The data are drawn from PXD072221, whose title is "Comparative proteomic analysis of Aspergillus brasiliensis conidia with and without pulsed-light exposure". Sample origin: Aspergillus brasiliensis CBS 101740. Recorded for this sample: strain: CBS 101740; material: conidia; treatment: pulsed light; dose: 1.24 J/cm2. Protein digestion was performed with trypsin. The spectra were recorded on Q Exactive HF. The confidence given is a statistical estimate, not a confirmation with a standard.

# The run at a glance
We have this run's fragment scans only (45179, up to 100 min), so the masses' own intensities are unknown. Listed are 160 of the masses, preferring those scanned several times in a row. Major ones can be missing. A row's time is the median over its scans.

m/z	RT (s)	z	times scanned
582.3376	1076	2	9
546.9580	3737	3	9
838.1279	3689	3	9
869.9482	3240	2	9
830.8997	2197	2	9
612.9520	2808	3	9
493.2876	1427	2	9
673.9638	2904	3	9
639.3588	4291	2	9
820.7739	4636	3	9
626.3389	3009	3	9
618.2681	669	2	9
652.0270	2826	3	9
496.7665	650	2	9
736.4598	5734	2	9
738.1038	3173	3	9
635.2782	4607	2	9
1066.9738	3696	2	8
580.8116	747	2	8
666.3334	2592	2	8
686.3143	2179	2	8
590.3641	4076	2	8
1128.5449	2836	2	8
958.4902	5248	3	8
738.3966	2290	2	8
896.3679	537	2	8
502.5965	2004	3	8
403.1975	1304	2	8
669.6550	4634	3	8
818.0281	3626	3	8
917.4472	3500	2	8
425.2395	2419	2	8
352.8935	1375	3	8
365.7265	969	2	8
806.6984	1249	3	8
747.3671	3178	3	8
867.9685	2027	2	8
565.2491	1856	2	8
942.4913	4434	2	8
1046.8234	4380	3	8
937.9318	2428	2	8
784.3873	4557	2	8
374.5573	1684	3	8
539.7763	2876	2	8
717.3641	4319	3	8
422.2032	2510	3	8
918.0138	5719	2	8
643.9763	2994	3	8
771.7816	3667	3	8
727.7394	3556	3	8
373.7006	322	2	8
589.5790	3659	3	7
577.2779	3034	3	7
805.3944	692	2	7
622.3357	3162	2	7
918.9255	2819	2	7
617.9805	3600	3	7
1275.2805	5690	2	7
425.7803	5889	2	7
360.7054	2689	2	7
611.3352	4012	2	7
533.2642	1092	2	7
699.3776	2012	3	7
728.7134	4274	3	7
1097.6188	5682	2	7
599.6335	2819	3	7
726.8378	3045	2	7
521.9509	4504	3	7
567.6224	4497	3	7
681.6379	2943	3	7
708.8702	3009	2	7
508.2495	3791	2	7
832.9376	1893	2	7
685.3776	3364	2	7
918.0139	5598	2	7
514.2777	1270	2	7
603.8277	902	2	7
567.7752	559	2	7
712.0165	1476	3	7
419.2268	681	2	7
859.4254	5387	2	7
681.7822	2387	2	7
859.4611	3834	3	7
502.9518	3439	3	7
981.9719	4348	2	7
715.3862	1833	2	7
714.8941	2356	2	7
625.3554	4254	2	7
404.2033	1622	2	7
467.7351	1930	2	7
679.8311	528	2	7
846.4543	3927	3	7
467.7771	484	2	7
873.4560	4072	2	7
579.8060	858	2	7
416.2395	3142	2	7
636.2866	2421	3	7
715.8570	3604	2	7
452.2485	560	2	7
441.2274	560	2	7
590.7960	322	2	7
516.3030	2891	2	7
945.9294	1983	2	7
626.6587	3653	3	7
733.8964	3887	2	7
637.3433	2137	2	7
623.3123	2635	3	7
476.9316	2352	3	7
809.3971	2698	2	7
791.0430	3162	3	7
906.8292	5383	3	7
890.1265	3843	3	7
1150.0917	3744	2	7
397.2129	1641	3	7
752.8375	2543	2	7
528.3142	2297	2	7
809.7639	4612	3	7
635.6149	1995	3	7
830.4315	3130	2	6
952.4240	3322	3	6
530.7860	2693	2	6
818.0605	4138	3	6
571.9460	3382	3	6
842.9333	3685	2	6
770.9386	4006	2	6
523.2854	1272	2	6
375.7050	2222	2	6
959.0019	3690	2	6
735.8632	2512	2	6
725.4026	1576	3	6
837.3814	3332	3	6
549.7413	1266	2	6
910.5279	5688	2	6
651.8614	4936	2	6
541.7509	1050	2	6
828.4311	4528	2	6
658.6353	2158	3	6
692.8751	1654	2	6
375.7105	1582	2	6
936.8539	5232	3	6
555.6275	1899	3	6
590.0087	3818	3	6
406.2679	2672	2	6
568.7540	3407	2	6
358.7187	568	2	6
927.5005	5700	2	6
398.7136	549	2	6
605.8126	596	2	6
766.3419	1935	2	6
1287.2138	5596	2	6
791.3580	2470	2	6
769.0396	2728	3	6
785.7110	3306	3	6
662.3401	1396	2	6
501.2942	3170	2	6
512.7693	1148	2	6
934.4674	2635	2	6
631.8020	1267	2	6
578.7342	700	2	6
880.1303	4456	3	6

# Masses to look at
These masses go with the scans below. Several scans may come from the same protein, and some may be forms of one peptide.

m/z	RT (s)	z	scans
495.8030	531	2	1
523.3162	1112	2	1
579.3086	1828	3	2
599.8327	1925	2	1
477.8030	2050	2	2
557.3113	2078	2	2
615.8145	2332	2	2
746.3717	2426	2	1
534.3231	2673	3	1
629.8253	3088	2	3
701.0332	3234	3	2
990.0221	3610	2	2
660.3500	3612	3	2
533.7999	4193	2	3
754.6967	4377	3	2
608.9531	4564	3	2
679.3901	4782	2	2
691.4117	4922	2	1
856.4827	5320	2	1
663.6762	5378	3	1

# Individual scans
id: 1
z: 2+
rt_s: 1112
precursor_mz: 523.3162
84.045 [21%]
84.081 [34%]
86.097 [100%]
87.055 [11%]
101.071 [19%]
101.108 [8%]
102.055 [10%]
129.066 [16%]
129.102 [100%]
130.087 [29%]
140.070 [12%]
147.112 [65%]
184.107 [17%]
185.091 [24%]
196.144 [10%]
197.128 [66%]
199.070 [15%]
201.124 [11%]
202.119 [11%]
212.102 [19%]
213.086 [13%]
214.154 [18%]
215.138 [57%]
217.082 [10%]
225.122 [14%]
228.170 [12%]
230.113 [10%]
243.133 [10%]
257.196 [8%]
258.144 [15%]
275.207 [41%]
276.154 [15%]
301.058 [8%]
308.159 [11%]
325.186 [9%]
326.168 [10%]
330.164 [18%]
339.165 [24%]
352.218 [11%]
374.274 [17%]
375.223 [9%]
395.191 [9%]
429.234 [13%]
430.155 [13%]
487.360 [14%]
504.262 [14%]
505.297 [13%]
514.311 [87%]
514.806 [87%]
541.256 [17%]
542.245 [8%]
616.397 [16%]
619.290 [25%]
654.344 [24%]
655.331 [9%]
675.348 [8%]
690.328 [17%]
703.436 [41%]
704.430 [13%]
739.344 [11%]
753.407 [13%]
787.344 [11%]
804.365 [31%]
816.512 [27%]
Best hit: QTLSEIVKK
Estimated confidence: 99%
Runners-up: n/a
Fragment annotation:
- imm E-H2O, 84.05
- imm K-NH3, 84.08
- imm L/I, 86.10
- a1, 101.07
- imm K, 101.11
- imm E, 102.06
- y1-H2O, 129.10
- y1-NH3, 130.09
- y1, 147.11
- TL-H2O internal, 197.13
- SE-H2O internal, 199.07
- LS internal, 201.12
- a2, 202.12
- b2-H2O, 212.10
- b2-NH3, 213.09
- TL internal, 215.14
- SE internal, 217.08
- VK internal, 228.17
- b2, 230.11
- y2-H2O, 257.20
- y2, 275.21
- b3-H2O, 325.19
- b3-NH3, 326.17
- LSE internal, 330.16
- y6²⁺, 352.22
- y3, 374.27
- SEIV internal, 429.23
- y4, 487.36
- prec-H2O²⁺, 514.31
- prec-NH3²⁺, 514.81
- b5-H2O, 541.26
- b5-NH3, 542.25
- y5, 616.40
- b6-H2O, 654.34
- b6-NH3, 655.33
- y6, 703.44
- b7-H2O, 753.41
- y7, 816.51
Probably co-isolated: ELNADEVEK (2+), giving b2 243.13, y2 276.15, y3 375.22, y4 504.26, y5 619.29, y6 690.33, y7 804.37

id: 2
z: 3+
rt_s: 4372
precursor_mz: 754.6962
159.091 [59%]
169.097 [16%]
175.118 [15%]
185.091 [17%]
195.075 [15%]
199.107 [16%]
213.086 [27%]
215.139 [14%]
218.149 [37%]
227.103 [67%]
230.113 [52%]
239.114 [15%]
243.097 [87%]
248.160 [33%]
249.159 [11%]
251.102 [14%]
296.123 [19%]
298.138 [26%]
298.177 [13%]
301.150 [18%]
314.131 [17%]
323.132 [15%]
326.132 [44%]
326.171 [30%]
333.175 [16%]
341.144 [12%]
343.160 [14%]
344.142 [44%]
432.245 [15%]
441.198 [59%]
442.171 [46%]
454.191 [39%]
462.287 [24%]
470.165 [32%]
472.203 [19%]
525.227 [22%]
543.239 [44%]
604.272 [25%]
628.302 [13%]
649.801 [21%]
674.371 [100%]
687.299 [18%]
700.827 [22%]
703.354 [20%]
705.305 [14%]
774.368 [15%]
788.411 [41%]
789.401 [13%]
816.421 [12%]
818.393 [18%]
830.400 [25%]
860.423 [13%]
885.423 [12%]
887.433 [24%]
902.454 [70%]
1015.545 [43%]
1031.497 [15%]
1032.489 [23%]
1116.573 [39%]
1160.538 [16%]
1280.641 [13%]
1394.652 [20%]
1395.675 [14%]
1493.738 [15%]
Best hit: (+42.01)-AETQAPEVDYTLNNPDTLTK
Estimated confidence: 99%
Runners-up: n/a
Fragment annotation:
- AP internal, 169.10
- PD-CO internal, 185.09
- PE-CO internal, 199.11
- PD internal, 213.09
- TL internal, 215.14
- PE internal, 227.10
- TQ internal, 230.11
- b2, 243.10
- y2, 248.16
- PDT-H2O internal, 296.12
- APE internal, 298.14
- TQA internal, 301.15
- PDT internal, 314.13
- b3-H2O, 326.13
- PEV internal, 326.17
- b3, 344.14
- PEVD internal, 441.20
- b4-H2O, 454.19
- y4, 462.29
- b4, 472.20
- b5-H2O, 525.23
- b5, 543.24
- y6, 674.37
- PEVDYT internal, 705.31
- y7, 788.41
- y15²⁺, 860.42
- y8-NH3, 885.42
- y16-NH3²⁺, 887.43
- y8, 902.45
- y9, 1015.55
- y10, 1116.57
- y13, 1493.74
Probably co-isolated: EGDWILFTHEGGVDVGDVDAK (3+), giving y2 218.15, y3 333.18, y4 432.25, y11 1031.50, y12 1160.54

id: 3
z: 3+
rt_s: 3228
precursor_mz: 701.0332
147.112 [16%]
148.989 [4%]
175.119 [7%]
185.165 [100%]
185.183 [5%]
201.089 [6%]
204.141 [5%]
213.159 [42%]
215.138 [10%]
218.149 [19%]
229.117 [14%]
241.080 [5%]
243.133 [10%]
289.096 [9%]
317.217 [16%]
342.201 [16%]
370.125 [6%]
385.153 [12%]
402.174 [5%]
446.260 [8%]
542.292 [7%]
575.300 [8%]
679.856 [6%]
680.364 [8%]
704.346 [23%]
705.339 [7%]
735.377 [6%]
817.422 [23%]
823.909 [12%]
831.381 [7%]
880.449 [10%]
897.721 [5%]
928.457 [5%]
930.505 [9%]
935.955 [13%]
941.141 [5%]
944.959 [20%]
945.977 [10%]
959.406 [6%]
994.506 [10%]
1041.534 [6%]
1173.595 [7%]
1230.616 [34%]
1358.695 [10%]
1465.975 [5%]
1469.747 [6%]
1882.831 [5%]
Best hit: IVELC(+57.02)QKGDQLLEEEVAK
Estimated confidence: 99%
Runners-up: n/a
Fragment annotation:
- y1, 147.11
- a2, 185.17
- b2, 213.16
- EL-CO internal, 215.14
- y2, 218.15
- VE internal, 229.12
- EL internal, 243.13
- C(+57.02)Q internal, 289.10
- y3, 317.22
- b3, 342.20
- y4, 446.26
- y5, 575.30
- y12²⁺, 679.86
- y6, 704.35
- y13-NH3²⁺, 735.38
- y7, 817.42
- y14²⁺, 823.91
- y15²⁺, 880.45
- y8, 930.51
- y16-H2O²⁺, 935.96
- y16²⁺, 944.96
- y17²⁺, 994.51
- y9-NH3, 1041.53
- y10, 1173.60
- y11, 1230.62
- y12, 1358.70
- y13-NH3, 1469.75

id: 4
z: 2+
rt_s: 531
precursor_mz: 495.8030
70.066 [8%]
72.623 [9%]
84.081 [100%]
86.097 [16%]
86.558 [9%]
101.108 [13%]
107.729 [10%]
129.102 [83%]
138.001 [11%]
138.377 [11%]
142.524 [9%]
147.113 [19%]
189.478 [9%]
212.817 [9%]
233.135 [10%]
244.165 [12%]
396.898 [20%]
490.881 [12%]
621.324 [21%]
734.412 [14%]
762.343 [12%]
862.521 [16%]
Best hit: KKLPEFTK
Estimated confidence: 85%
Runners-up: n/a
Fragment annotation:
- imm P, 70.07
- imm K-NH3, 84.08
- imm L/I, 86.10
- a1, 101.11
- y1-H2O, 129.10
- y1, 147.11
- y5, 621.32
- y6, 734.41

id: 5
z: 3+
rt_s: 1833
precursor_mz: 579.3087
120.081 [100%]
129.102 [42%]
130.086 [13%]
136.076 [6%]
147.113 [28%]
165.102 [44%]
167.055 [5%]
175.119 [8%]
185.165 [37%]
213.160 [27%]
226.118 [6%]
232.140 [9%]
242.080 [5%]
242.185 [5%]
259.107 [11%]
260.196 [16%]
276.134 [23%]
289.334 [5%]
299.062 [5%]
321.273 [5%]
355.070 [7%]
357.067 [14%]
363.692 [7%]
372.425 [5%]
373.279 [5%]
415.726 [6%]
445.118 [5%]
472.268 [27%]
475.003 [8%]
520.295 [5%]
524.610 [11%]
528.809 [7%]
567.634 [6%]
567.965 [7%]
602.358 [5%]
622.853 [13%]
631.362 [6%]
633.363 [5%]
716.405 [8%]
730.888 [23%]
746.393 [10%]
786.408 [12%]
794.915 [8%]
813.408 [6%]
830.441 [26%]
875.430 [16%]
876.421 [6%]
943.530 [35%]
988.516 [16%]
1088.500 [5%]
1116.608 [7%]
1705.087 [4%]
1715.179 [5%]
Best hit: FQTDKKIEDEEILK
Estimated confidence: 99%
Runners-up: n/a
Fragment annotation:
- imm F, 120.08
- y1-H2O, 129.10
- y1-NH3, 130.09
- y1, 147.11
- y2-H2O, 242.19
- b2-NH3, 259.11
- y2, 260.20
- b2, 276.13
- y3, 373.28
- y10²⁺, 622.85
- y5, 631.36
- y12²⁺, 730.89
- y6, 746.39
- b13-H2O²⁺, 786.41
- y13²⁺, 794.92
- y7, 875.43
- y8, 988.52
- y9, 1116.61

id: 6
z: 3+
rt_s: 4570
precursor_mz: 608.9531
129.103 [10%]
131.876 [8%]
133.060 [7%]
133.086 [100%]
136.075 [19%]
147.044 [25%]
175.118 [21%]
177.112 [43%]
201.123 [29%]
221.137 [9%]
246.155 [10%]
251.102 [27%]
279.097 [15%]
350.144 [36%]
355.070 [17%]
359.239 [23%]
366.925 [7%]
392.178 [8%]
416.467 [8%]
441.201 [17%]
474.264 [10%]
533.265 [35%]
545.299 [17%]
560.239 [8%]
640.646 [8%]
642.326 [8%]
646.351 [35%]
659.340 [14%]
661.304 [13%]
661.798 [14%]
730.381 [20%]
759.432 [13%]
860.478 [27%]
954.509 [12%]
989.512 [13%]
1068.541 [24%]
Best hit: not identified

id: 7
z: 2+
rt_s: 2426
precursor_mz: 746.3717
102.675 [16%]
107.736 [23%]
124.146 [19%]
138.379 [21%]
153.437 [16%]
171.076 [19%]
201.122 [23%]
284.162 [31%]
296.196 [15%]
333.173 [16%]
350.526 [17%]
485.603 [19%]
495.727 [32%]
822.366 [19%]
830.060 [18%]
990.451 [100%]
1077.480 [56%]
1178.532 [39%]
Best hit: LSLTSPAC(+57.02)TEVGEK
Estimated confidence: 90%
Runners-up: n/a
Fragment annotation:
- b2, 201.12
- b3-H2O, 296.20
- y3, 333.17
- y9²⁺, 495.73
- y7, 822.37
- y9, 990.45
- y10, 1077.48
- y11, 1178.53

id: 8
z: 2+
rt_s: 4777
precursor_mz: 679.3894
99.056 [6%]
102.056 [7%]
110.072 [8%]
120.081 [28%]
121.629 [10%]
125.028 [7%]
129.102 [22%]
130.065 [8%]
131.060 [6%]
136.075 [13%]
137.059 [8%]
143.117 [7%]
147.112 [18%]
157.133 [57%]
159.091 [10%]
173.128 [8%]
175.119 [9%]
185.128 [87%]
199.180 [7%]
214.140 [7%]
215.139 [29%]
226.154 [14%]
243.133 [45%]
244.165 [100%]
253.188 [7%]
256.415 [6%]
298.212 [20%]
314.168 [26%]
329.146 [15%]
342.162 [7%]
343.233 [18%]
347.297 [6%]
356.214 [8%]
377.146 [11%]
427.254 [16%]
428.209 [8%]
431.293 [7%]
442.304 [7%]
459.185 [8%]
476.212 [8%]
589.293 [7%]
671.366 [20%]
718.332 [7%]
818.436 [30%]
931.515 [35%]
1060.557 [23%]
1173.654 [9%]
Best hit: IALELFNDVVPK
Estimated confidence: 99%
Runners-up: n/a
Fragment annotation:
- imm E, 102.06
- imm F, 120.08
- y1-H2O, 129.10
- y1, 147.11
- a2, 157.13
- b2, 185.13
- LE-CO internal, 215.14
- y2-H2O, 226.15
- LE internal, 243.13
- y2, 244.17
- b3, 298.21
- ALE internal, 314.17
- NDV internal, 329.15
- y3, 343.23
- LEL internal, 356.21
- FND internal, 377.15
- b4, 427.25
- NDVV internal, 428.21
- y4, 442.30
- FNDV internal, 476.21
- y6, 671.37
- y7, 818.44
- y8, 931.52
- y9, 1060.56
- y10, 1173.65

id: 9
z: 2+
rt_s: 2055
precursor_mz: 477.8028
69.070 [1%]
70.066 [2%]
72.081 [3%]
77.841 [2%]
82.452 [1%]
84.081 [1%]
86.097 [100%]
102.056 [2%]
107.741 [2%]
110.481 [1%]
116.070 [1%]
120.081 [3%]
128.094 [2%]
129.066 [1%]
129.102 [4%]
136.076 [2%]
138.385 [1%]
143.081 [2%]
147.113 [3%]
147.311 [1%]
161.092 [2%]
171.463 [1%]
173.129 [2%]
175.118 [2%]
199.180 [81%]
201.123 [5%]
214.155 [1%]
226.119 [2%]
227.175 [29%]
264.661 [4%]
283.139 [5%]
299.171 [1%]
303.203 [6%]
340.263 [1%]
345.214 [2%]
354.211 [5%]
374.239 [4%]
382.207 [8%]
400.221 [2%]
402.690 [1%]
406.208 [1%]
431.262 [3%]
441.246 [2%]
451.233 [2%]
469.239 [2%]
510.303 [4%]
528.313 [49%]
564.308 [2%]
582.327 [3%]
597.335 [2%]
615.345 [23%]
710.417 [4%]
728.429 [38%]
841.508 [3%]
Best hit: IILSPGAGVK
Estimated confidence: 99%
Runners-up: n/a
Fragment annotation:
- imm P, 70.07
- imm V, 72.08
- imm K-NH3, 84.08
- imm L/I, 86.10
- GA internal, 129.07
- y1-H2O, 129.10
- y1, 147.11
- LS-CO internal, 173.13
- a2, 199.18
- LS internal, 201.12
- PGA internal, 226.12
- b2, 227.18
- y6²⁺, 264.66
- PGAG internal, 283.14
- y7-H2O²⁺, 299.17
- y3, 303.20
- y4, 374.24
- PGAGV internal, 382.21
- y5, 431.26
- y6, 528.31
- y7-H2O, 597.34
- y7, 615.35
- y8-H2O, 710.42
- y8, 728.43
- y9, 841.51

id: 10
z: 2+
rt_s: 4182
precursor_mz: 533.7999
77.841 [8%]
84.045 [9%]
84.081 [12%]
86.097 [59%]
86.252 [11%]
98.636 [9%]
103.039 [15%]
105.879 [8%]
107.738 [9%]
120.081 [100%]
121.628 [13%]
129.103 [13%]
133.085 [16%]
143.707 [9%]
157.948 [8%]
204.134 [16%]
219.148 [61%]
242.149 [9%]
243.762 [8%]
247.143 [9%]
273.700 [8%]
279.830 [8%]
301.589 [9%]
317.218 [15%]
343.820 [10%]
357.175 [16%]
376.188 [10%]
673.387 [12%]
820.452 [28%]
Best hit: VFFDIQIGK
Estimated confidence: 99%
Runners-up: n/a
Fragment annotation:
- imm Q-NH3, 84.05
- imm K-NH3, 84.08
- imm L/I, 86.10
- imm F, 120.08
- y1-H2O, 129.10
- y2, 204.13
- a2, 219.15
- IQ internal, 242.15
- b2, 247.14
- y3, 317.22
- DIQ internal, 357.18
- FDI internal, 376.19
- y6, 673.39
- y7, 820.45

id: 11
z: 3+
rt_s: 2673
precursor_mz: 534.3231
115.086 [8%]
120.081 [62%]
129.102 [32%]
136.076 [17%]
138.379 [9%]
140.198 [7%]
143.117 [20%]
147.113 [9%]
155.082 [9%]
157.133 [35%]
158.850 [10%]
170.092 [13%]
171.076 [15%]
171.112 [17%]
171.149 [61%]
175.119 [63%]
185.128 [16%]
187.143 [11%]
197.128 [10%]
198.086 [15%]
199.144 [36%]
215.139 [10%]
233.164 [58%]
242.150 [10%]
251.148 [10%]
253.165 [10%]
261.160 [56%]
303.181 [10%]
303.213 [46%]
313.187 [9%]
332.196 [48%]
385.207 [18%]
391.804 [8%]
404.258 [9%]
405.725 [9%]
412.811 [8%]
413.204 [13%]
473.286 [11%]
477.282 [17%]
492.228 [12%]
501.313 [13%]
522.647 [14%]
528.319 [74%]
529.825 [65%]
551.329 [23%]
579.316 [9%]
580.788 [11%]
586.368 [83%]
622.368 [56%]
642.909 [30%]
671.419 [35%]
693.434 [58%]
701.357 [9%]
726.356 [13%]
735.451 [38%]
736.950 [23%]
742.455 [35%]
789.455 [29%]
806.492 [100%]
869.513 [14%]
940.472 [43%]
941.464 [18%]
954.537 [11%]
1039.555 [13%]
Best hit: QSTLLLRPLFEKR
Estimated confidence: 99%
Runners-up: n/a
Fragment annotation:
- imm F, 120.08
- y1, 175.12
- b2-H2O, 198.09
- y2, 303.21
- b4-NH3, 413.20
- y7²⁺, 473.29
- prec-H2O³⁺, 528.32
- y8²⁺, 529.83
- y4, 579.32
- y9²⁺, 586.37
- y10²⁺, 642.91
- y11²⁺, 693.43
- y12²⁺, 736.95
- y6, 789.46

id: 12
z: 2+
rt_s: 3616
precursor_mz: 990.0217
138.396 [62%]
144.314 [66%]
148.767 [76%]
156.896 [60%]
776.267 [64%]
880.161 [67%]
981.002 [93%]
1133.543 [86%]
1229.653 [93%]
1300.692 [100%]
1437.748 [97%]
Best hit: EADLIHATHYANELLLR
Estimated confidence: 60%
Runners-up: n/a
Fragment annotation:
- prec-H2O²⁺, 981.00
- b10-H2O, 1133.54
- y10, 1229.65
- y11, 1300.69
- y12, 1437.75

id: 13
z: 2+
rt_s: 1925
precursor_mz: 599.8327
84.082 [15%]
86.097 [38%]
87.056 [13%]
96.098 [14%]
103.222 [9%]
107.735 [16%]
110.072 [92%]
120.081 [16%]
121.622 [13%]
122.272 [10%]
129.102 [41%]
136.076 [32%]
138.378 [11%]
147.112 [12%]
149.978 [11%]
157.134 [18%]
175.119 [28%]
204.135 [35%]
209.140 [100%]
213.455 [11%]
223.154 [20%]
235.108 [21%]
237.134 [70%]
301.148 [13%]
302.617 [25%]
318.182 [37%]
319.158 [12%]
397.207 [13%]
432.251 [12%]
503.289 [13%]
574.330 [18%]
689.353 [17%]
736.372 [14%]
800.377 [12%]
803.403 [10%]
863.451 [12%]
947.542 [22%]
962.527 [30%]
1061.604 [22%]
Best hit: HVVFGEVINGK
Estimated confidence: 99%
Runners-up: n/a
Fragment annotation:
- imm K-NH3, 84.08
- imm L/I, 86.10
- imm N, 87.06
- imm H, 110.07
- imm F, 120.08
- y1-H2O, 129.10
- y1, 147.11
- y2, 204.14
- a2, 209.14
- b2, 237.13
- y3-NH3, 301.15
- y3, 318.18
- y8, 863.45
- y9, 962.53
- y10, 1061.60

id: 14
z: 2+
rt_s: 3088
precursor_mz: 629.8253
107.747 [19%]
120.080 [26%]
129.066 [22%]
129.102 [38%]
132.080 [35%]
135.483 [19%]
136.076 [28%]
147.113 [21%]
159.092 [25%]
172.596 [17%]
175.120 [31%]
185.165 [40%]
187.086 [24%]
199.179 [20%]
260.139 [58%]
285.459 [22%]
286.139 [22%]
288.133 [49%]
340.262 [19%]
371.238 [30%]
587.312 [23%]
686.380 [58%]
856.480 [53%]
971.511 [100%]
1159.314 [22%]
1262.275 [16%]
Best hit: TWDGLVSEPVR
Estimated confidence: 99%
Runners-up: n/a
Fragment annotation:
- imm W, 159.09
- y1, 175.12
- a2, 260.14
- DGL internal, 286.14
- b2, 288.13
- y3, 371.24
- y5, 587.31
- y6, 686.38
- y8, 856.48
- y9, 971.51

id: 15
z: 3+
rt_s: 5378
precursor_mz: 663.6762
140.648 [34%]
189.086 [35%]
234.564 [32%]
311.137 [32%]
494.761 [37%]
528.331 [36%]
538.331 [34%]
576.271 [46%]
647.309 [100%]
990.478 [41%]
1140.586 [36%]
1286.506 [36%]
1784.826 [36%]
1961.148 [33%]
Best hit: DTELLNTVIETIANTEGR
Estimated confidence: 60%
Runners-up: n/a
Fragment annotation:
- a2, 189.09
- y5, 576.27
- y6, 647.31
- y9, 990.48

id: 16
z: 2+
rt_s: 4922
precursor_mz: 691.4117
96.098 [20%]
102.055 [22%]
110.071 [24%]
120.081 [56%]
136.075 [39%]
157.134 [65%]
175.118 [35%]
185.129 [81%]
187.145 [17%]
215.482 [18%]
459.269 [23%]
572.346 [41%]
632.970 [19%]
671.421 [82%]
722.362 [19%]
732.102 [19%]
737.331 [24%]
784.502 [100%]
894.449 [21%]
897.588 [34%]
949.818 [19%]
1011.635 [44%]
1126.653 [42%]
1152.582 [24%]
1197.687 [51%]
Best hit: ALADGGLLVLLNGR
Estimated confidence: 99%
Runners-up: n/a
Fragment annotation:
- a2, 157.13
- y1, 175.12
- b2, 185.13
- y4, 459.27
- y5, 572.35
- y6, 671.42
- y7, 784.50
- y8, 897.59
- y10, 1011.64
- y11, 1126.65
- y12, 1197.69

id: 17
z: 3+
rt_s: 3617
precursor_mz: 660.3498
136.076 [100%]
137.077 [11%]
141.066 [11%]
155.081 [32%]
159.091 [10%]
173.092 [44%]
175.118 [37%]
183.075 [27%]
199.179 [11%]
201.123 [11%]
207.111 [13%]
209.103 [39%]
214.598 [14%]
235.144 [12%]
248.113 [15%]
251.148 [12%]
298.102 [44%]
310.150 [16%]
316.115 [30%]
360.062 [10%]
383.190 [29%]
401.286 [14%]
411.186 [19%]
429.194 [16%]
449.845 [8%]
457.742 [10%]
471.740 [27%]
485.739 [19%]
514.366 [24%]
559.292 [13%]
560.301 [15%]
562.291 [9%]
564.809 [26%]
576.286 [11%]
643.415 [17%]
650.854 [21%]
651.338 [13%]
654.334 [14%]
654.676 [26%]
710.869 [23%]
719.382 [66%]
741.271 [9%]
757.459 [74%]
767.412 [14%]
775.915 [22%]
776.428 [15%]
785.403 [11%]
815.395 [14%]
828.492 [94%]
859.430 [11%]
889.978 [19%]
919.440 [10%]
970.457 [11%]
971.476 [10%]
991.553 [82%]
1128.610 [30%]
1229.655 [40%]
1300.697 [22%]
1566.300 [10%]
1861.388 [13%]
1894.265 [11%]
Best hit: EADLIHATHYANELLLR
Estimated confidence: 99%
Runners-up: n/a
Fragment annotation:
- imm Y, 136.08
- imm Y+i, 137.08
- a2, 173.09
- y1, 175.12
- b2-H2O, 183.08
- HA internal, 209.10
- IH internal, 251.15
- b3-H2O, 298.10
- HAT internal, 310.15
- b3, 316.12
- y3, 401.29
- b4-H2O, 411.19
- b4, 429.19
- b9-H2O²⁺, 485.74
- y4, 514.37
- y9²⁺, 564.81
- b10²⁺, 576.29
- y5, 643.42
- y11²⁺, 650.85
- prec-H2O³⁺, 654.33
- prec-NH3³⁺, 654.68
- y12-NH3²⁺, 710.87
- y12²⁺, 719.38
- y6, 757.46
- y13-NH3²⁺, 767.41
- y13²⁺, 775.92
- y7, 828.49
- y15²⁺, 889.98
- b9-H2O, 970.46
- y8, 991.55
- y9, 1128.61
- y10, 1229.66
- y11, 1300.70

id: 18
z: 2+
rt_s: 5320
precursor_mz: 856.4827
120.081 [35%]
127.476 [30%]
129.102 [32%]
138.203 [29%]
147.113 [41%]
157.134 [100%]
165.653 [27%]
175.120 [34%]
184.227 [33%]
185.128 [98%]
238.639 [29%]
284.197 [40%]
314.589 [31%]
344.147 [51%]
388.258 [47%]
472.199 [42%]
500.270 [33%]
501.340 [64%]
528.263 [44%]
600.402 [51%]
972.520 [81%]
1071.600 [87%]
Best hit: AIVDELVDDAAVLLQK
Estimated confidence: 90%
Runners-up: n/a
Fragment annotation:
- y1-H2O, 129.10
- y1, 147.11
- a2, 157.13
- b2, 185.13
- b3, 284.20
- y3, 388.26
- a5, 500.27
- y4, 501.34
- b5, 528.26
- y5, 600.40
- y9, 972.52
- y10, 1071.60

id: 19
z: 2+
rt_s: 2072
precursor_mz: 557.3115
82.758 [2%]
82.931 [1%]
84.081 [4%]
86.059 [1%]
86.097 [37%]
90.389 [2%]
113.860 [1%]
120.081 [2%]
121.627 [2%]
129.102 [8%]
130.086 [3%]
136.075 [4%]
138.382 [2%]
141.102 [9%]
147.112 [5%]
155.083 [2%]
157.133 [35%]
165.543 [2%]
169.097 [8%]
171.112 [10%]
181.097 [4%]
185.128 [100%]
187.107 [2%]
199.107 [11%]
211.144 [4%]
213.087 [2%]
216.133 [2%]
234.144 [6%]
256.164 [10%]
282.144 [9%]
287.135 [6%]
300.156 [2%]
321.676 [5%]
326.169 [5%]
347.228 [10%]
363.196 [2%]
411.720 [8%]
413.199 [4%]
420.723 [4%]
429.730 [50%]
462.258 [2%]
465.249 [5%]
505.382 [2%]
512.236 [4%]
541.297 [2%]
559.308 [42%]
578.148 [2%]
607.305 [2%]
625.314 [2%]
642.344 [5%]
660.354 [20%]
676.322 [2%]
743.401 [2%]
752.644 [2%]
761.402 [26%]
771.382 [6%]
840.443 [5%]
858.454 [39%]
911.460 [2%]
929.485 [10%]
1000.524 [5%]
Best hit: LAAPTTPDLSK
Estimated confidence: 99%
Runners-up: n/a
Fragment annotation:
- imm K-NH3, 84.08
- imm L/I, 86.10
- y1-H2O, 129.10
- y1-NH3, 130.09
- AP-CO internal, 141.10
- y1, 147.11
- a2, 157.13
- AP internal, 169.10
- PT-CO internal, 171.11
- PT-H2O internal, 181.10
- b2, 185.13
- PT internal, 199.11
- PD internal, 213.09
- y2-H2O, 216.13
- y2, 234.14
- b3, 256.16
- PTT-H2O internal, 282.14
- PTT internal, 300.16
- y6-H2O²⁺, 321.68
- PDL internal, 326.17
- y3, 347.23
- PDLS internal, 413.20
- y8-H2O²⁺, 420.72
- y8²⁺, 429.73
- y4, 462.26
- y9²⁺, 465.25
- PTTPD internal, 512.24
- y5-H2O, 541.30
- y5, 559.31
- PTTPDL internal, 625.31
- y6-H2O, 642.34
- y6, 660.35
- y7, 761.40
- y8-H2O, 840.44
- y8, 858.45
- y9, 929.49
- y10, 1000.52

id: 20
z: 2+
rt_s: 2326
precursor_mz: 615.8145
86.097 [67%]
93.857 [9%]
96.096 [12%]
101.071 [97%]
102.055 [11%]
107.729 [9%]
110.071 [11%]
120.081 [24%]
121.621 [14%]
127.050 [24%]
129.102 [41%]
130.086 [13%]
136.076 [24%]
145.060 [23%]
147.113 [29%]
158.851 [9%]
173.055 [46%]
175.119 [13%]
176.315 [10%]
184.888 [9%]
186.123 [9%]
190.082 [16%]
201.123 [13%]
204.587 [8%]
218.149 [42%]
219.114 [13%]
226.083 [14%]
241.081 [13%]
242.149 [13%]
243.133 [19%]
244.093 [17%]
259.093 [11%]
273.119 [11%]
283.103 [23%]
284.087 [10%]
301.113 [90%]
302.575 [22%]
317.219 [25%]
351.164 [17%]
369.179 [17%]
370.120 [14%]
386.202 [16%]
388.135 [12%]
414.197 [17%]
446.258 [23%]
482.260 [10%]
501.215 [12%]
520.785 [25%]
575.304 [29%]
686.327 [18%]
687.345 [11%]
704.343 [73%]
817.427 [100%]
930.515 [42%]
Relative to scan 3, this peptide measures about 870.46 Da lighter. The peaks in common include that scan's y1, y2, y3, y4, y5, y6, y7 and y8.
Best hit: GDQLLEEEVAK
Estimated confidence: 99%
Runners-up: n/a
Fragment annotation:
- imm L/I, 86.10
- imm Q, 101.07
- imm E, 102.06
- y1-H2O, 129.10
- y1-NH3, 130.09
- a2, 145.06
- y1, 147.11
- b2, 173.06
- y2-NH3, 201.12
- y2, 218.15
- EE-H2O internal, 241.08
- QL internal, 242.15
- LE internal, 243.13
- DQ internal, 244.09
- EE internal, 259.09
- a3, 273.12
- b3-H2O, 283.10
- b3-NH3, 284.09
- b3, 301.11
- y3, 317.22
- EEE-H2O internal, 370.12
- a4, 386.20
- EEE internal, 388.14
- b4, 414.20
- y4, 446.26
- LEEE internal, 501.22
- y9-H2O²⁺, 520.79
- y5, 575.30
- y6-H2O, 686.33
- y6, 704.34
- y7, 817.43
- y8, 930.52

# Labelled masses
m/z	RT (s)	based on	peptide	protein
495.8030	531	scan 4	KKLPEFTK	BSD domain-containing protein (A0A1L9UCQ2)
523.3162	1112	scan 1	QTLSEIVKK	Peptidase M24 domain-containing protein (A0A1L9U6A5)
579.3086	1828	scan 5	FQTDKKIEDEEILK	Peptidase M24 domain-containing protein (A0A1L9U6A5)
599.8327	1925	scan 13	HVVFGEVINGK	peptidylprolyl isomerase (A0A1L9ULU1)
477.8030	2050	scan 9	IILSPGAGVK	Peptidase M24 domain-containing protein (A0A1L9U6A5)
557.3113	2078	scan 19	LAAPTTPDLSK	Peptidase M24 domain-containing protein (A0A1L9U6A5)
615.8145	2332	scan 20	GDQLLEEEVAK	Peptidase M24 domain-containing protein (A0A1L9U6A5)
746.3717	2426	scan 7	LSLTSPAC(+57.02)TEVGEK	Eukaryotic translation initiation factor 2 subunit gamma (A0A1L9UHY7)
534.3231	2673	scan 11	QSTLLLRPLFEKR	BSD domain-containing protein (A0A1L9UCQ2)
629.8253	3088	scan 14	TWDGLVSEPVR	BSD domain-containing protein (A0A1L9UCQ2)
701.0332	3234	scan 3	IVELC(+57.02)QKGDQLLEEEVAK	Peptidase M24 domain-containing protein (A0A1L9U6A5)
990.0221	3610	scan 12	EADLIHATHYANELLLR (uncertain)	Peptidase M24 domain-containing protein (A0A1L9U6A5), if the peptide is right
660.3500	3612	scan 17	EADLIHATHYANELLLR	Peptidase M24 domain-containing protein (A0A1L9U6A5)
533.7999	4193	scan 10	VFFDIQIGK	peptidylprolyl isomerase (A0A1L9ULU1)
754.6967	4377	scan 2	(+42.01)-AETQAPEVDYTLNNPDTLTK	Peptidase M24 domain-containing protein (A0A1L9U6A5)
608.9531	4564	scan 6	unknown	-
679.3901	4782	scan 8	IALELFNDVVPK	peptidylprolyl isomerase (A0A1L9ULU1)
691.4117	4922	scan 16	ALADGGLLVLLNGR	Uncharacterized protein (A0A1L9U753)
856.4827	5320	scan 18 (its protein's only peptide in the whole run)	AIVDELVDDAAVLLQK	Uncharacterized protein (A0A1L9UJI3) (rests on one peptide)
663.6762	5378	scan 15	DTELLNTVIETIANTEGR (uncertain)	Short chain dehydrogenase (A0A1L9UHH4), if the peptide is right

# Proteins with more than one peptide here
- Scans 1, 2, 3, 5, 9, 17, 19 and 20: 8 peptides of Peptidase M24 domain-containing protein (ASPBRDRAFT_210969, A0A1L9U6A5). These scans cover residues 2-21, 46-63, 144-160, 225-234, 284-292 and 353-377 of its 406 residues. Scan 12 may belong here too.
- Scans 4, 11 and 14: 3 peptides of BSD domain-containing protein (ASPBRDRAFT_278438, A0A1L9UCQ2). These scans cover residues 46-58, 160-170 and 201-208 of its 357 residues.
- Scans 8, 10 and 13: 3 peptides of peptidylprolyl isomerase (ASPBRDRAFT_548344, A0A1L9ULU1). These scans cover residues 10-18, 24-35 and 137-147 of its 373 residues.